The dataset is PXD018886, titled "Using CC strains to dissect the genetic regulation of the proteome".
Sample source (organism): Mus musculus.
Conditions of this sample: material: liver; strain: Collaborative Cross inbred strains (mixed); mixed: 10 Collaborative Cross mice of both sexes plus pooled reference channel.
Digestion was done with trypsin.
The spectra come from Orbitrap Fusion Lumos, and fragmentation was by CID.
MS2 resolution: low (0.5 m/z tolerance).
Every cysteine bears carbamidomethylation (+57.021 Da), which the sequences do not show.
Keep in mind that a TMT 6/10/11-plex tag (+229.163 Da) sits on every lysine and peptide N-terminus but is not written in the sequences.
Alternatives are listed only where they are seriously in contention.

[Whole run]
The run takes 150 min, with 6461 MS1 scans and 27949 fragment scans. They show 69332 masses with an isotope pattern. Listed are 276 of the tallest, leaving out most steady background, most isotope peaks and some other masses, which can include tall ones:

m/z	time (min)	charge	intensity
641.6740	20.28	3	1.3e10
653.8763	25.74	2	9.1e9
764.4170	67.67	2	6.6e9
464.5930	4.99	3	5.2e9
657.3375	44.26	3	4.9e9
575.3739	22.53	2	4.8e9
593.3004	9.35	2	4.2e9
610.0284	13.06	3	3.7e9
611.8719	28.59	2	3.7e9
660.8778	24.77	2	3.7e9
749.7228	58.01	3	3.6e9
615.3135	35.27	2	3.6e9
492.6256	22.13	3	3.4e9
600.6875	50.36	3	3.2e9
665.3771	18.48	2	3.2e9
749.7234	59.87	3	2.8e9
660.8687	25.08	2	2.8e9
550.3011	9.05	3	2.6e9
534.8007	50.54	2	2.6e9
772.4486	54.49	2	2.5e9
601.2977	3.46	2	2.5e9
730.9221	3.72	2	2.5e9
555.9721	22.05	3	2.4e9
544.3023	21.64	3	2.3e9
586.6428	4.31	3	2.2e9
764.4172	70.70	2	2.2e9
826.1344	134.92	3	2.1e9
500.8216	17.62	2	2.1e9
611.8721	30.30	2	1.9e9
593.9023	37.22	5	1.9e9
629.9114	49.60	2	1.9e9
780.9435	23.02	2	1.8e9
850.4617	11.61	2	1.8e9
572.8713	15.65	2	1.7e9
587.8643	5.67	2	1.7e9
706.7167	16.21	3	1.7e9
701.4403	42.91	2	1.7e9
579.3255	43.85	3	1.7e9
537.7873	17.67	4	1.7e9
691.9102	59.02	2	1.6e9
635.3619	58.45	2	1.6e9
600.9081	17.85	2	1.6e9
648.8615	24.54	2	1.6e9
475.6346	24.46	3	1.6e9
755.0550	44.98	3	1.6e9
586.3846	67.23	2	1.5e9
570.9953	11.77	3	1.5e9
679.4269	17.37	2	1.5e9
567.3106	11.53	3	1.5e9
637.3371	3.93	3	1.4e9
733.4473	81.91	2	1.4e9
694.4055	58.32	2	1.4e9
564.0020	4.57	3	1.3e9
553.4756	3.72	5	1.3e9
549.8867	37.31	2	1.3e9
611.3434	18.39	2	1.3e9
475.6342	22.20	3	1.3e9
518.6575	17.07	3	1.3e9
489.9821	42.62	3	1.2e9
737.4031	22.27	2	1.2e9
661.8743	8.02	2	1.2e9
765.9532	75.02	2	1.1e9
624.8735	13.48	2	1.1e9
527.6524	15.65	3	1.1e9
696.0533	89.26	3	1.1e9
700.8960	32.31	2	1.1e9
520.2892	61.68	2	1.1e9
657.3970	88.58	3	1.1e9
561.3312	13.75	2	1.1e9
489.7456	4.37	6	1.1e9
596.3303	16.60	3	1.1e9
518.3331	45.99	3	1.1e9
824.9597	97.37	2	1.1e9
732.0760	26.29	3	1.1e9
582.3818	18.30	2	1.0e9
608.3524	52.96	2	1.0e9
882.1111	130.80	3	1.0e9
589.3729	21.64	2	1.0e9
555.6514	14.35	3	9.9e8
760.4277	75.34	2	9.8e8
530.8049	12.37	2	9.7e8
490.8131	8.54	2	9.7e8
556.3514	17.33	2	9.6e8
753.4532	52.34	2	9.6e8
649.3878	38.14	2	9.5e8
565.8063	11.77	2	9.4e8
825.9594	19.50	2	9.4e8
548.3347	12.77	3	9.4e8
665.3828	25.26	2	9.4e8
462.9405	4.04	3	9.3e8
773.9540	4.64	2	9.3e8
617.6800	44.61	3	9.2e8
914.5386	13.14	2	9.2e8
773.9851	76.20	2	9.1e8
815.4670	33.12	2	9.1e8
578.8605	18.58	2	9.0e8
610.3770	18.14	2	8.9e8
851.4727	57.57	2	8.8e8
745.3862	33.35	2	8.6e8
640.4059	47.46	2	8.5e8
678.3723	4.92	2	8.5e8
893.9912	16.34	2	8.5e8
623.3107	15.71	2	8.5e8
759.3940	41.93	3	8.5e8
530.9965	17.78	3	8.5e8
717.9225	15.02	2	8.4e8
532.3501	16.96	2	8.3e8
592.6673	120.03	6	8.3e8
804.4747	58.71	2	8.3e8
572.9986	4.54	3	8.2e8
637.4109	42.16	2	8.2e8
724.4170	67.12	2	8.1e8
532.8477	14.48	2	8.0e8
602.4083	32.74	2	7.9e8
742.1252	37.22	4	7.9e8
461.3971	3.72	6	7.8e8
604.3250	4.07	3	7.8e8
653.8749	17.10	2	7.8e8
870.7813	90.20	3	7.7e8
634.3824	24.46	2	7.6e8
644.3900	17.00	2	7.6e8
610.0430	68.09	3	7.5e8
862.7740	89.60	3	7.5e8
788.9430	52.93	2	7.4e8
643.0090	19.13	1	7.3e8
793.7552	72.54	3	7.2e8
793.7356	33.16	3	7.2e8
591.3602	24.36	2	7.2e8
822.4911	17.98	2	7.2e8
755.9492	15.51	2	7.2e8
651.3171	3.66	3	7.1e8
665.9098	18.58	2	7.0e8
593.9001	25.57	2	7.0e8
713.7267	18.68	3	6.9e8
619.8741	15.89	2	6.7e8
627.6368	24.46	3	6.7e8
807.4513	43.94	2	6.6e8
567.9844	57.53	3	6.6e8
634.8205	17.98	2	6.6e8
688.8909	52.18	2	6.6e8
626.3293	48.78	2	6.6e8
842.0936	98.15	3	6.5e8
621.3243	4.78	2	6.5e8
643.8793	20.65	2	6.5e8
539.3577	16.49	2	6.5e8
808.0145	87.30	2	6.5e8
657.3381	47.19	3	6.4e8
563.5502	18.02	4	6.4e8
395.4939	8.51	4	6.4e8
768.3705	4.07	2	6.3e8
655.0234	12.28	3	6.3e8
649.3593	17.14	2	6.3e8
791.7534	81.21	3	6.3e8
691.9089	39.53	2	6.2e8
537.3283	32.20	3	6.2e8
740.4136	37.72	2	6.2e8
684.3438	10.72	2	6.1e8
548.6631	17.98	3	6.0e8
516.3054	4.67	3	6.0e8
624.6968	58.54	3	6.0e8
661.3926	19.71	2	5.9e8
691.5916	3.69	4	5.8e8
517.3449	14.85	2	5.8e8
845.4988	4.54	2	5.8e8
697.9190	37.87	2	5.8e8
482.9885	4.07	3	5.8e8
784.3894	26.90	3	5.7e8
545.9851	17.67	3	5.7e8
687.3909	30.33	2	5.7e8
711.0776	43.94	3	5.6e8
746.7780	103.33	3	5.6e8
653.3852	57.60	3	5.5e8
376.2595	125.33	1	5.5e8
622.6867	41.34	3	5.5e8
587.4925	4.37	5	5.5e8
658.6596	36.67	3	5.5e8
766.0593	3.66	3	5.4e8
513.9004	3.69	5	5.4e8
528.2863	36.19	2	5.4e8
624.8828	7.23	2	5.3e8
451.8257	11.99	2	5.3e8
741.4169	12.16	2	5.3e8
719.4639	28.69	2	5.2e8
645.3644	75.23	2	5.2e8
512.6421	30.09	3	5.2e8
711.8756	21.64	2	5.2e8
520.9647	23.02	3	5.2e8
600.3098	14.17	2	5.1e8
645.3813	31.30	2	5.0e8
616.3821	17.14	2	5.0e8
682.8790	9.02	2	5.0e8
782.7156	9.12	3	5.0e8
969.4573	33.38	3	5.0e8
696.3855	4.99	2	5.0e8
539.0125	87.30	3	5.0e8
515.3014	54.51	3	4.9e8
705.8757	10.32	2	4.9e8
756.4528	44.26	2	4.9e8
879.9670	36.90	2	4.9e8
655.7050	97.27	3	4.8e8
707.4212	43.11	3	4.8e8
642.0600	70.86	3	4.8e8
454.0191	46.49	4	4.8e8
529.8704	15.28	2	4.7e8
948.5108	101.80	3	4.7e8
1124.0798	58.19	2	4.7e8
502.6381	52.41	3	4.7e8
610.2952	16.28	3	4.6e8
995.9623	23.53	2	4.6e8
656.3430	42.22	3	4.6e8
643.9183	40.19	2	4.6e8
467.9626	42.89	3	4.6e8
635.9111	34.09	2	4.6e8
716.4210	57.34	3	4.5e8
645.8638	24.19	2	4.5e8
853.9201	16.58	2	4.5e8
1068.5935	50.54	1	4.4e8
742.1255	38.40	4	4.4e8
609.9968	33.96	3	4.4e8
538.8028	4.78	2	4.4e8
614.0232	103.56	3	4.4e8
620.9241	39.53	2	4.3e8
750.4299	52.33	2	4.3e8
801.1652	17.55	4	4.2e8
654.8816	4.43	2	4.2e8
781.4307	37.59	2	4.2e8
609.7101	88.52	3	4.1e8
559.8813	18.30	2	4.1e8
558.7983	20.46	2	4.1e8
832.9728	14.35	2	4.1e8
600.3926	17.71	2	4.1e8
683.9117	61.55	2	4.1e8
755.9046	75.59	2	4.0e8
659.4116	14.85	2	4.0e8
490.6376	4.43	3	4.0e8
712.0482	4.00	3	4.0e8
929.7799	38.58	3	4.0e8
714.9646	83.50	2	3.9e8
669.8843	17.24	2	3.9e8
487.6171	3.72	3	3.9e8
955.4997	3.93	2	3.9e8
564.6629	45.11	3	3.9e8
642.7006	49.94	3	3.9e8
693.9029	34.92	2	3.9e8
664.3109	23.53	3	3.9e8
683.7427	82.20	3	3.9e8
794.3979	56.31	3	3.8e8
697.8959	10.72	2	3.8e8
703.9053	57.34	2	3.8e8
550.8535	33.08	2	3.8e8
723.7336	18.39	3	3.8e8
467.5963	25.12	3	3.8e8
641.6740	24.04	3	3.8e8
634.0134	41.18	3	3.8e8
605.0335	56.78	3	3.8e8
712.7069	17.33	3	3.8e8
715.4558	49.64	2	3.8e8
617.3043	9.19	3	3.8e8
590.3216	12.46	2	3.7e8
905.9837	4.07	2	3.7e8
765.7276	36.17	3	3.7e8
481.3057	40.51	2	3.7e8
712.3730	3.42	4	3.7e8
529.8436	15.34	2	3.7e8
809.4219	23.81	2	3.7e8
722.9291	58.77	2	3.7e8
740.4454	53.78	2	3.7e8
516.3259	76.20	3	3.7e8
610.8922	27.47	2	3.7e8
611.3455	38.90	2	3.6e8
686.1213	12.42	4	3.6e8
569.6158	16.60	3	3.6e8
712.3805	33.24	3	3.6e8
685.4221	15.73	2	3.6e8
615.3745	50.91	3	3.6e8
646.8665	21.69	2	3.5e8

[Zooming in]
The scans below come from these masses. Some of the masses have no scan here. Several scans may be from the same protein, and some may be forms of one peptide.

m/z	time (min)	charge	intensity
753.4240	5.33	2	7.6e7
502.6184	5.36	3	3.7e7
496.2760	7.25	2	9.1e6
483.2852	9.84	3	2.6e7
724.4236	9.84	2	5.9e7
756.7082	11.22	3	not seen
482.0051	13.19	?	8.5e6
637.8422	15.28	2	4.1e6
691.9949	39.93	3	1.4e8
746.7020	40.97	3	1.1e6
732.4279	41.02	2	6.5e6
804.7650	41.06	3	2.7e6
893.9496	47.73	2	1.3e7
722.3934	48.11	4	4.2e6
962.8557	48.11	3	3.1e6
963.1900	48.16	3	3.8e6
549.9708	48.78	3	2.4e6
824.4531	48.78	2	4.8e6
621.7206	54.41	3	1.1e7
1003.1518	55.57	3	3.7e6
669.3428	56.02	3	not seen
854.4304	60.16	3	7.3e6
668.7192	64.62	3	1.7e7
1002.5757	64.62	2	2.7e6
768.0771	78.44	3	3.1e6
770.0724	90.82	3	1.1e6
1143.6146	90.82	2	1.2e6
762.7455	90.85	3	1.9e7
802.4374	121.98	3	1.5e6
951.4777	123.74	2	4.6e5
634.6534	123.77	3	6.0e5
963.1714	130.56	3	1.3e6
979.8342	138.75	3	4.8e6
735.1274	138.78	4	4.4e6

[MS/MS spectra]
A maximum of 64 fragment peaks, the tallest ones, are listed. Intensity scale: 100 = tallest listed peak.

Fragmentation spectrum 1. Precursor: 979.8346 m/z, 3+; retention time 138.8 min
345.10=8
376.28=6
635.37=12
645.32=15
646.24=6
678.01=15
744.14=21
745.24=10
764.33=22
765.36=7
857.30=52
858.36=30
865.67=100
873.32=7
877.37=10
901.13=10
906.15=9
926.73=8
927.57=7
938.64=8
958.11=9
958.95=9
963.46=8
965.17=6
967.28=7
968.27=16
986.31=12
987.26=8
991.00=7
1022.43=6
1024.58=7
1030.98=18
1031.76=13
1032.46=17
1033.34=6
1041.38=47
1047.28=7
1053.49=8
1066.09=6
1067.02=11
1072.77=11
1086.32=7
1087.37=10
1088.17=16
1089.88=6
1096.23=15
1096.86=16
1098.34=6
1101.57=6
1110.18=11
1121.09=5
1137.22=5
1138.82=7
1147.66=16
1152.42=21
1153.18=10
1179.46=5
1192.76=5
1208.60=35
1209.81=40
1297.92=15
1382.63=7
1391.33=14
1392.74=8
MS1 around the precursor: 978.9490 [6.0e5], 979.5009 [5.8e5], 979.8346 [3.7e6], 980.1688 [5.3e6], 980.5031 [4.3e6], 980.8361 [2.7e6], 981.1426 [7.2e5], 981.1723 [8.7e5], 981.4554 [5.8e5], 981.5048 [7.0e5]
Possible peptides:
1. DWNPDEPRDFIDAFLIEMQK, confident
From: Cytochrome P450 2J5 (Cyp2j5, O54749)
Explained peaks: {"376.28": "y1", "635.37": "y3", "764.33": "y4", "877.37": "y5", "1208.60": "y8", "1041.38": "y15^2", "1098.34": "y16^2", "345.10": "b1", "645.32": "b3", "857.30": "b5", "986.31": "b6", "678.01": "b9^2", "865.67": "b12^2", "901.13": "b13^2", "1030.98": "b15^2", "1087.37": "b16^2", "1152.42": "b17^2", "1032.46": "y15-NH3^2 or y15-H2O^2", "646.24": "b3 isotope", "765.36": "y4 isotope", "858.36": "b5 isotope", "987.26": "b6 isotope"}

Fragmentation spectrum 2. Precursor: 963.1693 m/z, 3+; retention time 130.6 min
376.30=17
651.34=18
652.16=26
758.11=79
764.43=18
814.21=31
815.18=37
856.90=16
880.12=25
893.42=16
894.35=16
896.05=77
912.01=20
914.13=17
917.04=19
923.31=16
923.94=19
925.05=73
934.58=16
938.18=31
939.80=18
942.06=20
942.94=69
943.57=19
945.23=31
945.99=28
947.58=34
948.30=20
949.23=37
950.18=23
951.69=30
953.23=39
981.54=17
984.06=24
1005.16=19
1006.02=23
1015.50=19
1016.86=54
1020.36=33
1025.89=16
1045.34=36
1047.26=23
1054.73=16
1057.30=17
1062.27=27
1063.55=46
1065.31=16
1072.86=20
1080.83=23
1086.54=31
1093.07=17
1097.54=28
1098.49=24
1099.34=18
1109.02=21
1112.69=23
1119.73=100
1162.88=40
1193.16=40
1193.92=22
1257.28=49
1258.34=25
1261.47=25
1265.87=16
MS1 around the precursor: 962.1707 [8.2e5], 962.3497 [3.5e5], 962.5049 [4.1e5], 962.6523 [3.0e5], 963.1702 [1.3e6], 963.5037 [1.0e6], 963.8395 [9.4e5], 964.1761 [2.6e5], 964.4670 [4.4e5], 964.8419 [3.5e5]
Possible peptides:
1. DHEEYNIGVLDIYGFEIFQK, fairly confident
From: Unconventional myosin-Ie (Myo1e, E9Q634)
Explained peaks: {"376.30": "y1", "651.34": "y3", "764.43": "y4", "893.42": "y5", "1097.54": "y7", "758.11": "b11^2", "814.21": "b12^2", "896.05": "b13^2", "1098.49": "y7 isotope"}

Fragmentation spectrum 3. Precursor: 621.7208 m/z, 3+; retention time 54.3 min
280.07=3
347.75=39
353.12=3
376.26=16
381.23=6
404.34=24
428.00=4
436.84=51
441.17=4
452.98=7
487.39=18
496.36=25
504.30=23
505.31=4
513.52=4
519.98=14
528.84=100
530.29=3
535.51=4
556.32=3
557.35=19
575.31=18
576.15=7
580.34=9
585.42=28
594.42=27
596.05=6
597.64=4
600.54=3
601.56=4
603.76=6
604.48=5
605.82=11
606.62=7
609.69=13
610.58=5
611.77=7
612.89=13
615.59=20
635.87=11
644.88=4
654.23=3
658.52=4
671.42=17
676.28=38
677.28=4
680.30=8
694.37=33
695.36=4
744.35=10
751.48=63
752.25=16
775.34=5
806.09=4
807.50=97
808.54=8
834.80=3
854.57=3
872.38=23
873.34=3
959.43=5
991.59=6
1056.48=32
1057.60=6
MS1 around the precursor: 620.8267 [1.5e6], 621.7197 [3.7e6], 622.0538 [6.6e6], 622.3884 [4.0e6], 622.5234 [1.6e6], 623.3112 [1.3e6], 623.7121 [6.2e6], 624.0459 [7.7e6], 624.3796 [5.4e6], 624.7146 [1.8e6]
Possible peptides:
1. ITIHLPSPVTAQK, confident
From: Elongation factor 2 (Eef2, P58252)
Explained peaks: {"376.26": "y1", "504.30": "y2", "575.31": "y3", "676.28": "y4", "775.34": "y5", "872.38": "y6", "436.84": "y6^2", "959.43": "y7", "1056.48": "y8", "528.84": "y8^2", "557.35": "b3", "694.37": "b4", "347.75": "b4^2", "807.50": "b5", "404.34": "b5^2", "452.98": "b6^2", "991.59": "b7", "496.36": "b7^2", "594.42": "b9^2", "680.30": "b11^2", "744.35": "b12^2", "519.98": "y8-H2O^2", "487.39": "b7-H2O^2", "635.87": "b10-H2O^2", "671.42": "b11-H2O^2", "585.42": "y9^2 or b9-H2O^2", "505.31": "y2 isotope", "576.15": "y3 isotope", "677.28": "y4 isotope", "695.36": "b4 isotope", "808.54": "b5 isotope", "873.34": "y6 isotope", "1057.60": "y8 isotope"}

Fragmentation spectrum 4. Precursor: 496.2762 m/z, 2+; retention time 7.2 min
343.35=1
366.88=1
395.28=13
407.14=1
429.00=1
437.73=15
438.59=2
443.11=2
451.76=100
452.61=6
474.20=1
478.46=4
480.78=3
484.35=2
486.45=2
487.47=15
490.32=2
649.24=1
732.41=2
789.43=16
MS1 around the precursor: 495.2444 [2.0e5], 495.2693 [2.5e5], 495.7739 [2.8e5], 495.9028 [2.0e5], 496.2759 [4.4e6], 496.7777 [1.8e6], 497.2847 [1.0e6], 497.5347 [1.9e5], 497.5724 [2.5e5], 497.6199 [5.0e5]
Possible peptides:
1. IAGNM[Oxidation]GLA, fairly confident
From: Sterol carrier protein 2 (Scp2, P32020)
Explained peaks: {"732.41": "b5", "789.43": "b6", "487.47": "parent-H2O^2"}

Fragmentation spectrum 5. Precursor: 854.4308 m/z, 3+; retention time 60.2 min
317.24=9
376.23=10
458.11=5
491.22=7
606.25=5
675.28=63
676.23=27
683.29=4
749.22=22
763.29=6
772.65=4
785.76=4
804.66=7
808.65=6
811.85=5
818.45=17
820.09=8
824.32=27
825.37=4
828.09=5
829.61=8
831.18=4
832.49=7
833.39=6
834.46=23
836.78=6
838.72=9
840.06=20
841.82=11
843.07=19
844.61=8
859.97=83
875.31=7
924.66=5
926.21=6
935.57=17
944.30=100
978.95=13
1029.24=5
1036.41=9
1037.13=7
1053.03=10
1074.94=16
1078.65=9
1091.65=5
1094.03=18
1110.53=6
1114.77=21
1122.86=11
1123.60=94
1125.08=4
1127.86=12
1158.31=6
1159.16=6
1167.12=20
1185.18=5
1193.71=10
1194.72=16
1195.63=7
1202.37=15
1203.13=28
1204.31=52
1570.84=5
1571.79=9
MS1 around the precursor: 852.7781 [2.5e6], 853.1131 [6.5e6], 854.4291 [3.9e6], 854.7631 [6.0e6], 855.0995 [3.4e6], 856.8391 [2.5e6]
Possible peptides:
1. SPPTVLVICGPGNNGGDGLVCAR + a sodium ion in place of a proton (+21.982 Da) (site open), tentative
From: NAD(P)H-hydrate epimerase (Naxe, Q8K4Z3), if the peptide is right
Explained peaks: {"675.28": "y6", "606.25": "y12^2", "763.29": "y15^2", "820.09": "y16^2", "1074.94": "y21^2", "1122.86": "y22^2", "317.24": "b1", "824.32": "b6", "818.45": "b14^2", "944.30": "b17^2", "1029.24": "b19^2", "1078.65": "b20^2", "1185.18": "b22-H2O^2", "676.23": "y6 isotope", "825.37": "b6 isotope"}

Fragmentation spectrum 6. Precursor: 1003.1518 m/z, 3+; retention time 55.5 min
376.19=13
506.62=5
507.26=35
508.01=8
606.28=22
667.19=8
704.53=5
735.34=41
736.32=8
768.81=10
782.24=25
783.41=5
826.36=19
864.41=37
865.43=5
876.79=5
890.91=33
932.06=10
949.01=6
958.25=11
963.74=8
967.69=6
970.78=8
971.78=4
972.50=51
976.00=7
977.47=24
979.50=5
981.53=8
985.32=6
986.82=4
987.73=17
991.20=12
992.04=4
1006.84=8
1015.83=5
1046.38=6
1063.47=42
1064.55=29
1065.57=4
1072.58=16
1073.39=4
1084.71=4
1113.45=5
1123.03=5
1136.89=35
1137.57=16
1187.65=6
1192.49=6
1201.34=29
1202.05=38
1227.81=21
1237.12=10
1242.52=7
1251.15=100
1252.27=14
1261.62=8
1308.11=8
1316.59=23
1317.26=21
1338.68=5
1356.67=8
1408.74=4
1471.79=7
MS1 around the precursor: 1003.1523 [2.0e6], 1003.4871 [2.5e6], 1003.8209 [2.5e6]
Possible peptides:
1. HSVNN[Deamidated]TYSQFQDEYSLEEVMK, tentative
2. HSVN[Deamidated]NTYSQFQDEYSLEEVMK, doubtful
3. HSVNNTYSQ[Deamidated]FQDEYSLEEVMK, doubtful
From: Sterol carrier protein 2 (Scp2, P32020)
Explained peaks, taking the likeliest candidate: {"376.19": "y1", "507.26": "y2", "606.28": "y3", "735.34": "y4", "864.41": "y5", "977.47": "y6", "1064.55": "y7", "1356.67": "y9", "1471.79": "y10", "981.53": "y14^2", "1113.45": "y16^2", "667.19": "b4", "782.24": "b5", "1046.38": "b7", "1261.62": "b9", "1408.74": "b10", "768.81": "b11^2", "826.36": "b12^2", "890.91": "b13^2", "972.50": "b14^2", "1015.83": "b15^2", "1072.58": "b16^2", "1136.89": "b17^2", "1201.34": "b18^2", "1251.15": "b19^2", "1316.59": "b20^2", "1338.68": "y9-H2O", "1006.84": "b15-H2O^2", "1192.49": "b18-H2O^2", "1063.47": "y15^2 or b16-H2O^2", "783.41": "b5 isotope", "1065.57": "y7 isotope"}

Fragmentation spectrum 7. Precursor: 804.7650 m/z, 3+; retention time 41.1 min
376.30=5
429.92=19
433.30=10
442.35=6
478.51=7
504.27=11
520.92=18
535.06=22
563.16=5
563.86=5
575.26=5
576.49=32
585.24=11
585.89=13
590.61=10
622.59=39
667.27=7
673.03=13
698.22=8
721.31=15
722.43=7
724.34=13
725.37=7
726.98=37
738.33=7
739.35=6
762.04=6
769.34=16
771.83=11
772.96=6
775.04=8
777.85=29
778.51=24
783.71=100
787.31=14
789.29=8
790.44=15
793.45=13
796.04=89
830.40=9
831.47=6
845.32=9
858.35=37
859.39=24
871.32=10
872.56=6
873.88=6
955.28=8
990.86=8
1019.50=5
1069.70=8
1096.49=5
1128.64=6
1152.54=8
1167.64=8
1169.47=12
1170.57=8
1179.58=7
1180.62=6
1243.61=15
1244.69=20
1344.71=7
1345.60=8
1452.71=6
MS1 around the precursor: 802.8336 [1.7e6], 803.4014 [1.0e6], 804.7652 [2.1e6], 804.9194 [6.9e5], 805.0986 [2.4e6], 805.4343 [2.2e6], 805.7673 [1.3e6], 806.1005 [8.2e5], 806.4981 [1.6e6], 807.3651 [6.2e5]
Possible peptides:
1. YGLSAHPITPQM[Oxidation]FGYAGK, confident
From: Sterol carrier protein 2 (Scp2, P32020)
Explained peaks: {"376.30": "y1", "433.30": "y2", "504.27": "y3", "667.27": "y4", "724.34": "y5", "871.32": "y6", "1243.61": "y9", "622.59": "y9^2", "1344.71": "y10", "673.03": "y10^2", "777.85": "y12^2", "563.16": "b3", "721.31": "b5", "858.35": "b6", "429.92": "b6^2", "535.06": "b8^2", "1169.47": "b9", "585.24": "b9^2", "771.83": "b12^2", "845.32": "b13^2", "576.49": "b9-H2O^2", "830.40": "a6", "769.34": "y12-NH3^2 or y12-H2O^2", "955.28": "b15^2 or b7", "722.43": "b5 isotope", "725.37": "y5 isotope", "859.39": "b6 isotope", "1170.57": "b9 isotope"}

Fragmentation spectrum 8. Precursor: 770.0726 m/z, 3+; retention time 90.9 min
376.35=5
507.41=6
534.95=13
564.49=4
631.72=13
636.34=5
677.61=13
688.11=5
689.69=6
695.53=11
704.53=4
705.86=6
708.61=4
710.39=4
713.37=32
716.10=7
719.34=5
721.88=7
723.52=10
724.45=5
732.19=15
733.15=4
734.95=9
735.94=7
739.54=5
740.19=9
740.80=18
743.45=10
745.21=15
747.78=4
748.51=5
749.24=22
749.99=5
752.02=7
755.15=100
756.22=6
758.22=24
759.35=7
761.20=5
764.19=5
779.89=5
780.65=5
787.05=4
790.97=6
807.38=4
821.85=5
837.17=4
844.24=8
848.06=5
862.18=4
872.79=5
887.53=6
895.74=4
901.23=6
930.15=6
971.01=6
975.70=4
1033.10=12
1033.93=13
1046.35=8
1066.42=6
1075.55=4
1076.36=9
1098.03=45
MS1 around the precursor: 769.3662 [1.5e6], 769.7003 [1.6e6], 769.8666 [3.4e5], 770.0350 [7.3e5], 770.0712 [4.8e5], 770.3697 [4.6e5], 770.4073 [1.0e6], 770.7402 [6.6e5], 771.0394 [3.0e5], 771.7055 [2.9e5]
Possible peptides:
1. YNGATFQNDIALIEMK + a sodium ion in place of a proton (+21.982 Da) (site open), fairly confident
From: Complement factor I (Cfi, Q61129)
Explained peaks: {"749.24": "y4", "862.18": "y5", "1046.35": "y7", "713.37": "y10^2", "872.79": "y13^2", "631.72": "b9^2", "723.52": "b11^2", "732.19": "y4-NH3", "844.24": "y5-H2O", "733.15": "y4-NH3 isotope"}

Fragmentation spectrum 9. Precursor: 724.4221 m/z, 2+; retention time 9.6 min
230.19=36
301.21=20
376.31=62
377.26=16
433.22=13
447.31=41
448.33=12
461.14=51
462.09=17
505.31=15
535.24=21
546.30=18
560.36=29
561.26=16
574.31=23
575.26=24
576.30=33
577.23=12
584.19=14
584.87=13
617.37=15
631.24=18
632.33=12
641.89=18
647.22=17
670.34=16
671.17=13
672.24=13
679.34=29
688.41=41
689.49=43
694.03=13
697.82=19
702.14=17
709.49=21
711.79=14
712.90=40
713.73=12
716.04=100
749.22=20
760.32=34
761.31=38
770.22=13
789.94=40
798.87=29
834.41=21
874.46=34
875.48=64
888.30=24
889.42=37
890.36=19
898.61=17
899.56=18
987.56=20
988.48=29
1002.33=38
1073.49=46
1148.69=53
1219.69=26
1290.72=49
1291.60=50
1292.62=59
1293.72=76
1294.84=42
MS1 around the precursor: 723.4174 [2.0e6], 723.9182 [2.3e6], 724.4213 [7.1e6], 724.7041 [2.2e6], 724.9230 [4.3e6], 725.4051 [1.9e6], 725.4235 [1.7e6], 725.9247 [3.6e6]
Possible peptides:
1. ACLGEQLAK, confident
From: Cytochrome P450 2J5 (Cyp2j5, O54749)
Explained peaks: {"376.31": "y1", "447.31": "y2", "560.36": "y3", "688.41": "y4", "874.46": "y6", "987.56": "y7", "301.21": "b1", "461.14": "b2", "574.31": "b3", "631.24": "b4", "760.32": "b5", "888.30": "b6", "433.22": "a2", "546.30": "a3", "377.26": "y1 isotope", "448.33": "y2 isotope", "462.09": "b2 isotope"}

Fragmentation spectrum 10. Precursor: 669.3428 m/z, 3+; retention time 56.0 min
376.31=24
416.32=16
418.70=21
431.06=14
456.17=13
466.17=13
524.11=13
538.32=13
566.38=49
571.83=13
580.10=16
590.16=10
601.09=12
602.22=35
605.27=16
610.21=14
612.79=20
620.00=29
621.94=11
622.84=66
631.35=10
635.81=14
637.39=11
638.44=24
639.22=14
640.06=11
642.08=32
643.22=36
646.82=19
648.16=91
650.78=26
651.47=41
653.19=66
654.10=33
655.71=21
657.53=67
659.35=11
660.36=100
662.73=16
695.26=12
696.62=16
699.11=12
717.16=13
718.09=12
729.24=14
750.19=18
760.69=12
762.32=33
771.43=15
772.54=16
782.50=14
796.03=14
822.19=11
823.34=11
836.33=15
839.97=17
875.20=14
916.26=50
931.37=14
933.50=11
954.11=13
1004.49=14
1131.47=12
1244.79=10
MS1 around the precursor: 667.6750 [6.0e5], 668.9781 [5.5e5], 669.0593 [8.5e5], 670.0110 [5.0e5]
Possible peptides:
1. ATGLAQCAELCWQLR, fairly confident
From: Sterol carrier protein 2 (Scp2, P32020)
Explained peaks: {"416.32": "y3", "602.22": "y4", "762.32": "y5", "875.20": "y6", "1004.49": "y7", "538.32": "y8^2", "643.22": "b5", "771.43": "b6", "931.37": "b7", "466.17": "b7^2", "1131.47": "b9", "566.38": "b9^2", "622.84": "b10^2", "796.03": "b12^2", "916.26": "b14^2"}

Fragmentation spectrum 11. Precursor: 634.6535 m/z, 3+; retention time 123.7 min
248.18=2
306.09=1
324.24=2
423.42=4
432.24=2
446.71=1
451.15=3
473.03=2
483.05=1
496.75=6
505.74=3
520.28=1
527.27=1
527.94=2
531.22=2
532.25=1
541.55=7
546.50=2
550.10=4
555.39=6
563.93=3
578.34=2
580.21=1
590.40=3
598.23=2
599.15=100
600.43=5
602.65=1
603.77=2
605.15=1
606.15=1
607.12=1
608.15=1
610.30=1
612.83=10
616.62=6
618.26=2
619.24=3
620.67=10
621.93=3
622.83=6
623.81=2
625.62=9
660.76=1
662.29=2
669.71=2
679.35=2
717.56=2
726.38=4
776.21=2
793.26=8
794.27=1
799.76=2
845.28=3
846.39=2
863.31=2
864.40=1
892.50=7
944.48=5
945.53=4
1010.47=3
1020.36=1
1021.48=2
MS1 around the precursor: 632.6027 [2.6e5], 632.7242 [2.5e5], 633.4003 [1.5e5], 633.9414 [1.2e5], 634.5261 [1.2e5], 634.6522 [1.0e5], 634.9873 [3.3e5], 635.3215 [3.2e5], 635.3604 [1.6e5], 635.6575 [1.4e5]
Possible peptides:
1. MGIMNSFVNDIFER, confident
From: Histone H2B type 1-C/E/G (H2bc4, Q6ZWY9) (or a close relative)
Explained peaks: {"451.15": "y3", "679.35": "y5", "793.26": "y6", "892.50": "y7", "563.93": "y9^2", "620.67": "y10^2", "1010.47": "b7", "505.74": "b7^2", "669.71": "b10^2", "726.38": "b11^2", "845.28": "b6-H2O", "496.75": "b7-H2O^2", "794.27": "y6 isotope"}

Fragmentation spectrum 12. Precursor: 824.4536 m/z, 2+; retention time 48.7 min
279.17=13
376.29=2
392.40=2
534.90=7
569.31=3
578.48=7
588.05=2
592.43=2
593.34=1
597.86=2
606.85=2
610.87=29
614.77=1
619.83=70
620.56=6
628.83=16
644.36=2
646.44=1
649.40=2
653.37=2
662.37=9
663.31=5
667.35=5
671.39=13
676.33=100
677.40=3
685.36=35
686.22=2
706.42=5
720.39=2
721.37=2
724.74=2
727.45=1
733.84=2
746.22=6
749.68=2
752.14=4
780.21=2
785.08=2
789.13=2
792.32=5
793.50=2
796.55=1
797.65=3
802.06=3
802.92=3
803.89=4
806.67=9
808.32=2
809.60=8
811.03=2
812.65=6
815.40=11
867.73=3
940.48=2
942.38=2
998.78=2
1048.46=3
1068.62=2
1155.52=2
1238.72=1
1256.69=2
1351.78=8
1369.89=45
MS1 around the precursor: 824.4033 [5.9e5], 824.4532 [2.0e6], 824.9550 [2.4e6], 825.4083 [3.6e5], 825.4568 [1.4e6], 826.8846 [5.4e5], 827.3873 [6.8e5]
Possible peptides:
1. IHLISM[Oxidation]QSTIPY, confident
From: Fibrinogen gamma chain (Fgg, Q8VCM7)
Explained peaks: {"279.17": "y2", "942.38": "y8", "653.37": "y11^2", "706.42": "b4", "1256.69": "b9", "628.83": "b9^2", "1369.89": "b10", "685.36": "b10^2", "644.36": "y11-H2O^2", "619.83": "b9-H2O^2", "1351.78": "b10-H2O", "815.40": "parent-H2O^2"}

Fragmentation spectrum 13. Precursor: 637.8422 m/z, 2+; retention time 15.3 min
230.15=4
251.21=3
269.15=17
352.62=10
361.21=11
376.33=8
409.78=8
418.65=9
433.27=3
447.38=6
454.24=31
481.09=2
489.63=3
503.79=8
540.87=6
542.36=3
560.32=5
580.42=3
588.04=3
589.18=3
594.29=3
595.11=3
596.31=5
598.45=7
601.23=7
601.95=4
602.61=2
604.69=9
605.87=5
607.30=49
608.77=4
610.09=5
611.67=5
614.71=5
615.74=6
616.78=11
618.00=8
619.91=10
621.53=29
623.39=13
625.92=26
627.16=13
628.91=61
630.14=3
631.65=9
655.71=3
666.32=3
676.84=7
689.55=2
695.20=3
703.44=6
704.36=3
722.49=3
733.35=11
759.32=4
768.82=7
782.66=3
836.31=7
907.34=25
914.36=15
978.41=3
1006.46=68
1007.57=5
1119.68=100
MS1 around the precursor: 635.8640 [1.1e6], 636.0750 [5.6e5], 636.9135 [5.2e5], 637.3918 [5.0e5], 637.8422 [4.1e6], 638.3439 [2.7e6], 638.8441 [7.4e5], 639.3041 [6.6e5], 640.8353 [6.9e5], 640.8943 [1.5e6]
Possible peptides:
1. MPYTNAVIH, confident
From: Cytochrome P450 2J5 (Cyp2j5, O54749) (or a close relative)
Explained peaks: {"269.15": "y2", "914.36": "y8", "361.21": "b1", "621.53": "b3", "722.49": "b4", "836.31": "b5", "907.34": "b6", "1006.46": "b7", "1119.68": "b8", "251.21": "y2-H2O", "628.91": "parent-H2O^2", "1007.57": "b7 isotope"}

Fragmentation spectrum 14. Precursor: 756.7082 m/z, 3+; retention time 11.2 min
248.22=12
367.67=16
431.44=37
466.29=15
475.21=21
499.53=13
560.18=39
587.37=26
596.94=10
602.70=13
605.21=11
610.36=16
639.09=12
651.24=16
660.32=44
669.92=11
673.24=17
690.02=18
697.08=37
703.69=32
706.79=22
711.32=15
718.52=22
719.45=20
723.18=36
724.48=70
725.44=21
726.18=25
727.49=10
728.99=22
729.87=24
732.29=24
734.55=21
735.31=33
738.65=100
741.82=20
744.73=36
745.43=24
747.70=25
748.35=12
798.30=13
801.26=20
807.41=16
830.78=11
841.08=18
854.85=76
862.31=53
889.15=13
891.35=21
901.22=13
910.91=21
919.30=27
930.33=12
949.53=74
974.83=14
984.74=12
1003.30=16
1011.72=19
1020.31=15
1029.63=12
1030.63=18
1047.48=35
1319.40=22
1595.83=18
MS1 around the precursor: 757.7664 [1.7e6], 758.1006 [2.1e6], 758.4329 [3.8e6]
Possible peptides:
1. AATNFQSPYEEQLEQQR, confident
From: Golgi integral membrane protein 4 (Golim4, Q8BXA1)
Explained peaks: {"431.44": "y3", "560.18": "y4", "673.24": "y5", "801.26": "y6", "930.33": "y7", "1319.40": "y10", "660.32": "y10^2", "703.69": "y11^2", "984.74": "y16^2", "587.37": "b4", "862.31": "b6", "949.53": "b7", "605.21": "b9^2", "669.92": "b10^2", "1595.83": "b12", "798.30": "b12^2", "854.85": "b13^2", "919.30": "b14^2", "1047.48": "b16^2", "734.55": "b11^2 or b5"}

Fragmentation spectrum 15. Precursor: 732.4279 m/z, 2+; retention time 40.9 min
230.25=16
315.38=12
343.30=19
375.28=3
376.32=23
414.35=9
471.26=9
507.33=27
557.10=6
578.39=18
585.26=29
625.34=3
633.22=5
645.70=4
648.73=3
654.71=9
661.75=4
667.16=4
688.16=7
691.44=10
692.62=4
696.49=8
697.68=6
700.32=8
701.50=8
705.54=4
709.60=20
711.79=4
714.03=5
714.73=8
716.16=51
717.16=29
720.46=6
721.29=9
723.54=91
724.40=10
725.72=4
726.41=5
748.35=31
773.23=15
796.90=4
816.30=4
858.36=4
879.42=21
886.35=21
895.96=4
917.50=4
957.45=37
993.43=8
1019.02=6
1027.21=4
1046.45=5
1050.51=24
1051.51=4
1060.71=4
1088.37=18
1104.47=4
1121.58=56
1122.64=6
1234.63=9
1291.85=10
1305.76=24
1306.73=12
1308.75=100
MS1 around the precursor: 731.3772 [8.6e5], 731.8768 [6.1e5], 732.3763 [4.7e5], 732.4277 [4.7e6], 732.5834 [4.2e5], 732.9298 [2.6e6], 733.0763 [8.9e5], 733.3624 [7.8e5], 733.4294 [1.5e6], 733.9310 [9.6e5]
Possible peptides:
1. IAGNMGLAMK, confident
From: Sterol carrier protein 2 (Scp2, P32020)
Explained peaks: {"376.32": "y1", "507.33": "y2", "578.39": "y3", "691.44": "y4", "748.35": "y5", "879.42": "y6", "993.43": "y7", "1050.51": "y8", "1121.58": "y9", "343.30": "b1", "414.35": "b2", "471.26": "b3", "585.26": "b4", "716.16": "b5", "773.23": "b6", "886.35": "b7", "957.45": "b8", "1088.37": "b9", "1104.47": "y9-NH3", "315.38": "a1", "858.36": "a7", "723.54": "parent-H2O^2", "692.62": "y4 isotope", "717.16": "b5 isotope", "1051.51": "y8 isotope", "1122.64": "y9 isotope"}

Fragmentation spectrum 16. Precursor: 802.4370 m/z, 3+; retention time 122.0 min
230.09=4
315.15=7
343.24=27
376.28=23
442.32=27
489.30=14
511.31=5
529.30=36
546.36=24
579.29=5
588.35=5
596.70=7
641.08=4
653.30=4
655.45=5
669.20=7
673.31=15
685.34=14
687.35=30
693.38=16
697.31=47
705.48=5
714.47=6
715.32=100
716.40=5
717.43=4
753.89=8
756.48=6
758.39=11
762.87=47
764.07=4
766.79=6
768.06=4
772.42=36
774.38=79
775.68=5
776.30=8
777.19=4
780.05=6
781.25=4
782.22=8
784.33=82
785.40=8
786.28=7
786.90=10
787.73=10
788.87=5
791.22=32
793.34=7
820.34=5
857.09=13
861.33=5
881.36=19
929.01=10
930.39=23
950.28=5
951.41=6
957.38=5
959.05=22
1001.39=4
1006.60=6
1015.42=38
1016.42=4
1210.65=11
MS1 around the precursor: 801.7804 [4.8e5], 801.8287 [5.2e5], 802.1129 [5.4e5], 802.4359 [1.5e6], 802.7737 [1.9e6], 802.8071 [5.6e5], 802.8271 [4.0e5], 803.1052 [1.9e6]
Possible peptides:
1. EFQGGTFTISNLGMFGIK, fairly confident
From: Dihydrolipoyllysine-residue acetyltransferase component of pyruvate dehydrogenase complex, mitochondrial (Dlat, Q8BMF4)
Explained peaks: {"376.28": "y1", "489.30": "y2", "546.36": "y3", "693.38": "y4", "881.36": "y6", "705.48": "y11^2", "1210.65": "b9", "762.87": "b12^2", "791.22": "b13^2", "857.09": "b14^2", "930.39": "b15^2", "959.05": "b16^2", "1015.42": "b17^2", "529.30": "y3-NH3", "673.31": "b4-H2O", "697.31": "b11-H2O^2", "753.89": "b12-H2O^2", "1006.60": "b17-H2O^2"}

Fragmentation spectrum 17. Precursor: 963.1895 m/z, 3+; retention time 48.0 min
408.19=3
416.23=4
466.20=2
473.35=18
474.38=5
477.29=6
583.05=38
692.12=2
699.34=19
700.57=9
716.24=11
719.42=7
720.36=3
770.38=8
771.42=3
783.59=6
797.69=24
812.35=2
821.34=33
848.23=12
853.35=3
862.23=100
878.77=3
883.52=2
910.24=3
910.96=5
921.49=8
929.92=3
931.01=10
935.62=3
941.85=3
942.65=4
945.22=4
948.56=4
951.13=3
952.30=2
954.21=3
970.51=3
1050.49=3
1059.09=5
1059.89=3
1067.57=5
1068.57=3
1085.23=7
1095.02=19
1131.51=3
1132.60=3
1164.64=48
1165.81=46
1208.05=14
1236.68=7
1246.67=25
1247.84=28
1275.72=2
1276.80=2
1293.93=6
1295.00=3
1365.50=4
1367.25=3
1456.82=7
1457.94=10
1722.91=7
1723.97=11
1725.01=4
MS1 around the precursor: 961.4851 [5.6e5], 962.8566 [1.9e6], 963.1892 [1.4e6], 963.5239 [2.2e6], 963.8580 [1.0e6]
Possible peptides:
1. ADTTTPTTIDPIHEPPSLAPEPK isolated at M+1, confident
From: Bromodomain-containing protein 4 (Brd4, Q9ESU6)
Explained peaks: {"473.35": "y2", "699.34": "y4", "770.38": "y5", "883.52": "y6", "970.51": "y7", "1067.57": "y8", "1164.64": "y9", "583.05": "y9^2", "716.24": "y11^2", "821.34": "y13^2", "878.77": "y14^2", "416.23": "b2", "719.42": "b5", "1131.51": "b9", "1246.67": "b10", "1456.82": "b12", "797.69": "b13^2", "1722.91": "b14", "862.23": "b14^2", "1059.09": "b18^2", "1095.02": "b19^2", "1208.05": "b21^2", "1275.72": "y10-H2O", "474.38": "y2 isotope", "720.36": "b5 isotope", "771.42": "y5 isotope", "1068.57": "y8 isotope", "1132.60": "b9 isotope"}

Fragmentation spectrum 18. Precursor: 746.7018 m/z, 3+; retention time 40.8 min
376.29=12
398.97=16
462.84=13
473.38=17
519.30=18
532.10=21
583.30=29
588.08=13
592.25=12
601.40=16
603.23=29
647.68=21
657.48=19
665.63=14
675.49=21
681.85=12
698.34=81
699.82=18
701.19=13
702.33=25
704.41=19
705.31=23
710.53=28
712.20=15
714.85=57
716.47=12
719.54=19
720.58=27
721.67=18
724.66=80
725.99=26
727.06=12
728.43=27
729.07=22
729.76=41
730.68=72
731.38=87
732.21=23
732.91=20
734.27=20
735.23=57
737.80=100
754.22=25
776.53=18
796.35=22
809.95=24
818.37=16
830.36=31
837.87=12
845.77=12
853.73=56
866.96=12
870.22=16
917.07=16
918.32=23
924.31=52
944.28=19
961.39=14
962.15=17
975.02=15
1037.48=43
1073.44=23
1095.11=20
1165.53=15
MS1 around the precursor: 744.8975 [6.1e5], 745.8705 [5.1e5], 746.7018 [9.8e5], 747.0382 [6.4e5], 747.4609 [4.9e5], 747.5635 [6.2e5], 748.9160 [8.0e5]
Possible peptides:
1. MSSYPEIQENVQAEIDR, confident
From: Cytochrome P450 2J5 (Cyp2j5, O54749)
Explained peaks: {"532.10": "y4", "603.23": "y5", "731.38": "y6", "830.36": "y7", "1073.44": "y9", "601.40": "y10^2", "698.34": "b4", "924.31": "b6", "1037.48": "b7", "1165.53": "b8", "583.30": "b8^2", "647.68": "b9^2", "705.31": "b10^2", "754.22": "b11^2", "818.37": "b12^2", "853.73": "b13^2", "918.32": "b14^2", "975.02": "b15^2", "732.21": "y6 isotope"}

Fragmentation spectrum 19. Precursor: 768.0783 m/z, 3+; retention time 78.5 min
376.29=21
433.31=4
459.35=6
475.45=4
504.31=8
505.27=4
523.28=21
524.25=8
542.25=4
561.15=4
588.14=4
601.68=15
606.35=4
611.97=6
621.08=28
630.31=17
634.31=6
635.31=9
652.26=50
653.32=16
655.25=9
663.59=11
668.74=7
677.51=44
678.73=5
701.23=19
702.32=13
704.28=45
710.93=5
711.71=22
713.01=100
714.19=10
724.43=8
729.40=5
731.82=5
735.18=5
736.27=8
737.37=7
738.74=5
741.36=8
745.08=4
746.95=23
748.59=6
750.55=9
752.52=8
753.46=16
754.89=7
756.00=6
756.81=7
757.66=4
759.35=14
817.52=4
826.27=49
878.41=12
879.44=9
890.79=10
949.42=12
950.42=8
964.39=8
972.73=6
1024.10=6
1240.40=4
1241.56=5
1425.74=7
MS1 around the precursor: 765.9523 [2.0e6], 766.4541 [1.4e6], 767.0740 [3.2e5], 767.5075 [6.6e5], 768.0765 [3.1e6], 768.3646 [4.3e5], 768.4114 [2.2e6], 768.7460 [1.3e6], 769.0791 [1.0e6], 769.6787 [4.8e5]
Possible peptides:
1. YNGATFQNDIALIEM[Oxidation]K, confident
From: Complement factor I (Cfi, Q61129)
Explained peaks: {"376.29": "y1", "523.28": "y2", "652.26": "y3", "878.41": "y5", "949.42": "y6", "635.31": "b4", "736.27": "b5", "1240.40": "b9", "621.08": "b9^2", "677.51": "b10^2", "713.01": "b11^2", "826.27": "b13^2", "890.79": "b14^2", "964.39": "b15^2", "634.31": "y3-H2O", "704.28": "b11-H2O^2", "524.25": "y2 isotope", "653.32": "y3 isotope", "879.44": "y5 isotope", "950.42": "y6 isotope"}

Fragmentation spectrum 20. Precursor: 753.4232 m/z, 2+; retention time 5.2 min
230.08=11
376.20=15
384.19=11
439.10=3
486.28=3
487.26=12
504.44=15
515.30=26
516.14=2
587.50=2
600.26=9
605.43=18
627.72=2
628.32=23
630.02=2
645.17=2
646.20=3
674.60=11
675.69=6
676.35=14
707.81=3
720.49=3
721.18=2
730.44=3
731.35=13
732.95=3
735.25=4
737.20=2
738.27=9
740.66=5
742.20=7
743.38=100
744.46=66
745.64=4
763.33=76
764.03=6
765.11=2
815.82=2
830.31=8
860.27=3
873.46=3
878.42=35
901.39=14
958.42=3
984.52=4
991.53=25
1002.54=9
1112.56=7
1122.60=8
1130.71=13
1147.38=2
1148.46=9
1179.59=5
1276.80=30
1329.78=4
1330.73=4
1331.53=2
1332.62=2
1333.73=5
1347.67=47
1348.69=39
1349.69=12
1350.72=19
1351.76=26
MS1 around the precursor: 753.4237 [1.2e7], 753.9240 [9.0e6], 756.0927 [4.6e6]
Possible peptides:
1. PGMIDSATQK, confident
From: Fibrinogen gamma chain (Fgg, Q8VCM7)
Explained peaks: {"376.20": "y1", "504.44": "y2", "605.43": "y3", "676.35": "y4", "763.33": "y5", "878.42": "y6", "991.53": "y7", "1122.60": "y8", "1179.59": "y9", "384.19": "b2", "515.30": "b3", "628.32": "b4", "743.38": "b5", "830.31": "b6", "901.39": "b7", "1002.54": "b8", "486.28": "y2-H2O", "984.52": "b8-H2O", "1112.56": "b9-H2O", "600.26": "a4", "873.46": "a7", "487.26": "a3 or y2-NH3", "516.14": "b3 isotope"}

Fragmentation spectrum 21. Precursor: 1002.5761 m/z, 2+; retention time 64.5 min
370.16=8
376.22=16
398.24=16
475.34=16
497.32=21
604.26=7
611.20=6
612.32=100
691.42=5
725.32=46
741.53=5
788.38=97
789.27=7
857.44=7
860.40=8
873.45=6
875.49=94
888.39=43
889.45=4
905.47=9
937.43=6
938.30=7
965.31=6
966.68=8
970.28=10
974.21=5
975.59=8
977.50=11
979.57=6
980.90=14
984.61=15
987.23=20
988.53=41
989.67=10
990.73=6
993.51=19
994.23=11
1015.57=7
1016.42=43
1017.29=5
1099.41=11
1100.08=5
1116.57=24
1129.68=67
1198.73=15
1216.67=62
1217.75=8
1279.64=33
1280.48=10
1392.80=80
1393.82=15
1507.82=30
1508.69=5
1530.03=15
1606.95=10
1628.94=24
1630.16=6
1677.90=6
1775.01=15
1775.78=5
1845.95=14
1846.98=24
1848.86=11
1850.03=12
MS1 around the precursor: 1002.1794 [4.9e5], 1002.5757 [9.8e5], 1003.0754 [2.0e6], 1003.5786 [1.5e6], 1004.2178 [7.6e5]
Possible peptides:
1. PAVDLYQLSPSEVK, confident
From: Phosphorylase b kinase regulatory subunit beta (Phkb, Q7TSH2)
Explained peaks: {"376.22": "y1", "475.34": "y2", "604.26": "y3", "691.42": "y4", "788.38": "y5", "875.49": "y6", "988.53": "y7", "1116.57": "y8", "1279.64": "y9", "1392.80": "y10", "1507.82": "y11", "1606.95": "y12", "1677.90": "y13", "398.24": "b2", "497.32": "b3", "612.32": "b4", "725.32": "b5", "888.39": "b6", "1016.42": "b7", "1129.68": "b8", "1216.67": "b9", "1628.94": "b13", "857.44": "y6-H2O", "1198.73": "b9-H2O", "370.16": "a2", "860.40": "a6", "993.51": "parent-H2O^2", "789.27": "y5 isotope", "889.45": "b6 isotope", "989.67": "y7 isotope", "1017.29": "b7 isotope", "1217.75": "b9 isotope", "1280.48": "y9 isotope", "1393.82": "y10 isotope", "1508.69": "y11 isotope"}

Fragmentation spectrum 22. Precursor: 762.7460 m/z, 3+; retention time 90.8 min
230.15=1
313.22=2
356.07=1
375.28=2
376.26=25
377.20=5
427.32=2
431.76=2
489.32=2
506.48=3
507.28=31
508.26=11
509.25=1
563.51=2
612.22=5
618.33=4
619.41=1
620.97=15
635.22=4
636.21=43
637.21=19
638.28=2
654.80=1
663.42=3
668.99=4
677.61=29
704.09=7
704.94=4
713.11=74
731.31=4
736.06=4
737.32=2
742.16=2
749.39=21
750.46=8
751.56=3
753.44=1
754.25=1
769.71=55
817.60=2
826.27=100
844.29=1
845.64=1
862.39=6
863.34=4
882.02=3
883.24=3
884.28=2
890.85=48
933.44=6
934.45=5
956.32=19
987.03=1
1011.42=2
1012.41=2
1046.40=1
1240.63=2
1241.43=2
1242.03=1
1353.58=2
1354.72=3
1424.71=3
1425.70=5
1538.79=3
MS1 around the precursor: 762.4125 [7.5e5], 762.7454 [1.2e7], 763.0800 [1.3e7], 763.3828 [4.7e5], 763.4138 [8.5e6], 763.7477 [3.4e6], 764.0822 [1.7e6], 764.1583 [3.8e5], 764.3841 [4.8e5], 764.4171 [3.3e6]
Against scan 19, this peptide measures about 16.00 Da lighter. Recurring here: scan 19's b4, b9^2, b10^2, b11^2 and y1. Shifted by that mass, divided by the ion's charge: scan 19's b15^2 to 956.32, y2 to 507.28, y3 to 636.21, y5 to 862.39, y6 to 933.44.
Possible peptides:
1. YNGATFQNDIALIEMK, confident
From: Complement factor I (Cfi, Q61129)
Explained peaks: {"376.26": "y1", "507.28": "y2", "636.21": "y3", "749.39": "y4", "862.39": "y5", "933.44": "y6", "635.22": "b4", "883.24": "b6", "1011.42": "b7", "563.51": "b8^2", "620.97": "b9^2", "1353.58": "b10", "677.61": "b10^2", "1424.71": "b11", "713.11": "b11^2", "769.71": "b12^2", "956.32": "b15^2", "731.31": "y4-H2O", "826.27": "y12^2 or b13^2", "890.85": "y14^2 or b14^2", "377.20": "y1 isotope", "508.26": "y2 isotope", "637.21": "y3 isotope", "750.46": "y4 isotope", "863.34": "y5 isotope", "884.28": "b6 isotope", "934.45": "y6 isotope"}

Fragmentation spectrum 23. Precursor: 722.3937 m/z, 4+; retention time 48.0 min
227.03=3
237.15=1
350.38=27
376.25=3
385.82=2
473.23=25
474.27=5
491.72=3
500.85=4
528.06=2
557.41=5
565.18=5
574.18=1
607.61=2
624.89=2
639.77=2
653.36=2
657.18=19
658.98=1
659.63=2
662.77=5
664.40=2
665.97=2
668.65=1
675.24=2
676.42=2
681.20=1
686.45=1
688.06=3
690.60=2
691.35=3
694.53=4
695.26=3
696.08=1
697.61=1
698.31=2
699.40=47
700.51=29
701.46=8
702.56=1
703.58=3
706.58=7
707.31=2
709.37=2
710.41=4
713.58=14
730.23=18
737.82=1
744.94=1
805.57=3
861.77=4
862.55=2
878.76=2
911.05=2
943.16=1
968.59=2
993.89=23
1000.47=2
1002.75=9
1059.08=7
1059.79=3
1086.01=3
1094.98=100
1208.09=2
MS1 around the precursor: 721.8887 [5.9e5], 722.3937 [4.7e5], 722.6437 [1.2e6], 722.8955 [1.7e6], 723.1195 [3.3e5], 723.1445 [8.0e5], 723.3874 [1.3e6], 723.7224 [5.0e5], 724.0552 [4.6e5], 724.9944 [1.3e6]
Possible peptides:
1. ADTTTPTTIDPIHEPPSLAPEPK, fairly confident
From: Bromodomain-containing protein 4 (Brd4, Q9ESU6)
Explained peaks: {"376.25": "y1", "473.23": "y2", "699.40": "y4", "350.38": "y4^2", "1002.75": "b17^2", "1059.08": "b18^2", "1094.98": "b19^2", "474.27": "y2 isotope"}

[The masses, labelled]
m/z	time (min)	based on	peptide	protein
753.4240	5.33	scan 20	PGMIDSATQK	Fgg
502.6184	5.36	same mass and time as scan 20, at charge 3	PGMIDSATQK	Fgg
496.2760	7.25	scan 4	IAGNM[Oxidation]GLA	Scp2
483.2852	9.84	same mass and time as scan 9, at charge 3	ACLGEQLAK	Cyp2j5
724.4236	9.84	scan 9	ACLGEQLAK	Cyp2j5
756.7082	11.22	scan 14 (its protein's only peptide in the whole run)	AATNFQSPYEEQLEQQR	Golim4 (rests on one peptide)
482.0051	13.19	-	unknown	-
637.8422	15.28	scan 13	MPYTNAVIH	Cyp2j5 (or a close relative)
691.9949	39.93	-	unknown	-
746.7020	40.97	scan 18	MSSYPEIQENVQAEIDR	Cyp2j5
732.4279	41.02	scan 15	IAGNMGLAMK	Scp2
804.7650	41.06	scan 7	YGLSAHPITPQM[Oxidation]FGYAGK	Scp2
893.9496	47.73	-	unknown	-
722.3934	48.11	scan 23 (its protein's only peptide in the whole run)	ADTTTPTTIDPIHEPPSLAPEPK	Brd4 (rests on one peptide)
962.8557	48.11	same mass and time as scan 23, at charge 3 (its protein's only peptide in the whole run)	ADTTTPTTIDPIHEPPSLAPEPK	Brd4 (rests on one peptide)
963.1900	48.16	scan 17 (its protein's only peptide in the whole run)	ADTTTPTTIDPIHEPPSLAPEPK isolated at M+1	Brd4 (rests on one peptide)
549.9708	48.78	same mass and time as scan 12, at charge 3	IHLISM[Oxidation]QSTIPY	Fgg
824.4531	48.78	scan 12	IHLISM[Oxidation]QSTIPY	Fgg
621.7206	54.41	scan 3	ITIHLPSPVTAQK	Eef2
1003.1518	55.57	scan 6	HSVNN[Deamidated]TYSQFQDEYSLEEVMK (site uncertain)	Scp2
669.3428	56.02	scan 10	ATGLAQCAELCWQLR	Scp2
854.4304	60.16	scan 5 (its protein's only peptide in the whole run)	SPPTVLVICGPGNNGGDGLVCAR plus a sodium ion in place of a proton (+21.982 Da), site not determined (only a guess)	Naxe, if the peptide is right (rests on one peptide)
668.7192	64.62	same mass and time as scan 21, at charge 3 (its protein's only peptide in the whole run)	PAVDLYQLSPSEVK	Phkb (rests on one peptide)
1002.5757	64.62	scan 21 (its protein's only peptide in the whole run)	PAVDLYQLSPSEVK	Phkb (rests on one peptide)
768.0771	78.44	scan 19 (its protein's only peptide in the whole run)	YNGATFQNDIALIEM[Oxidation]K	Cfi (rests on one peptide)
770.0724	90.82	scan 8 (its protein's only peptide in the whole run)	YNGATFQNDIALIEMK with a sodium ion in place of a proton (+21.982 Da) (unlocalised)	Cfi (rests on one peptide)
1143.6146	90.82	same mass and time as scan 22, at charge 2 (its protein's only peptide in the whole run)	YNGATFQNDIALIEMK	Cfi (rests on one peptide)
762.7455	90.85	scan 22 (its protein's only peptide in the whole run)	YNGATFQNDIALIEMK	Cfi (rests on one peptide)
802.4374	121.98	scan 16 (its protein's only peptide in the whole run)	EFQGGTFTISNLGMFGIK	Dlat (rests on one peptide)
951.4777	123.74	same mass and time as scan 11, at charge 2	MGIMNSFVNDIFER	H2bc4 (or a close relative)
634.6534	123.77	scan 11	MGIMNSFVNDIFER	H2bc4 (or a close relative)
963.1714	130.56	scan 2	DHEEYNIGVLDIYGFEIFQK	Myo1e
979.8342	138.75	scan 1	DWNPDEPRDFIDAFLIEMQK	Cyp2j5
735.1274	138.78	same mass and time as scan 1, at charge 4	DWNPDEPRDFIDAFLIEMQK	Cyp2j5

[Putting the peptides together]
- Scans 1, 9, 13 and 18: 4 peptides of Cytochrome P450 2J5 (Cyp2j5, O54749). These scans cover residues 268-287, 326-342, 358-366 and 446-454 of its 501 residues. 1 of the peptides could also come from a close relative.
- Scans 4, 6, 7, 10 and 15: 5 peptides of Sterol carrier protein 2 (Scp2, P32020). These scans cover residues 151-168, 191-211, 359-373 and 525-534 of its 547 residues.
- Scans 12 and 20: 2 peptides of Fibrinogen gamma chain (Fgg, Q8VCM7). These scans cover residues 101-110 and 258-269 of its 436 residues.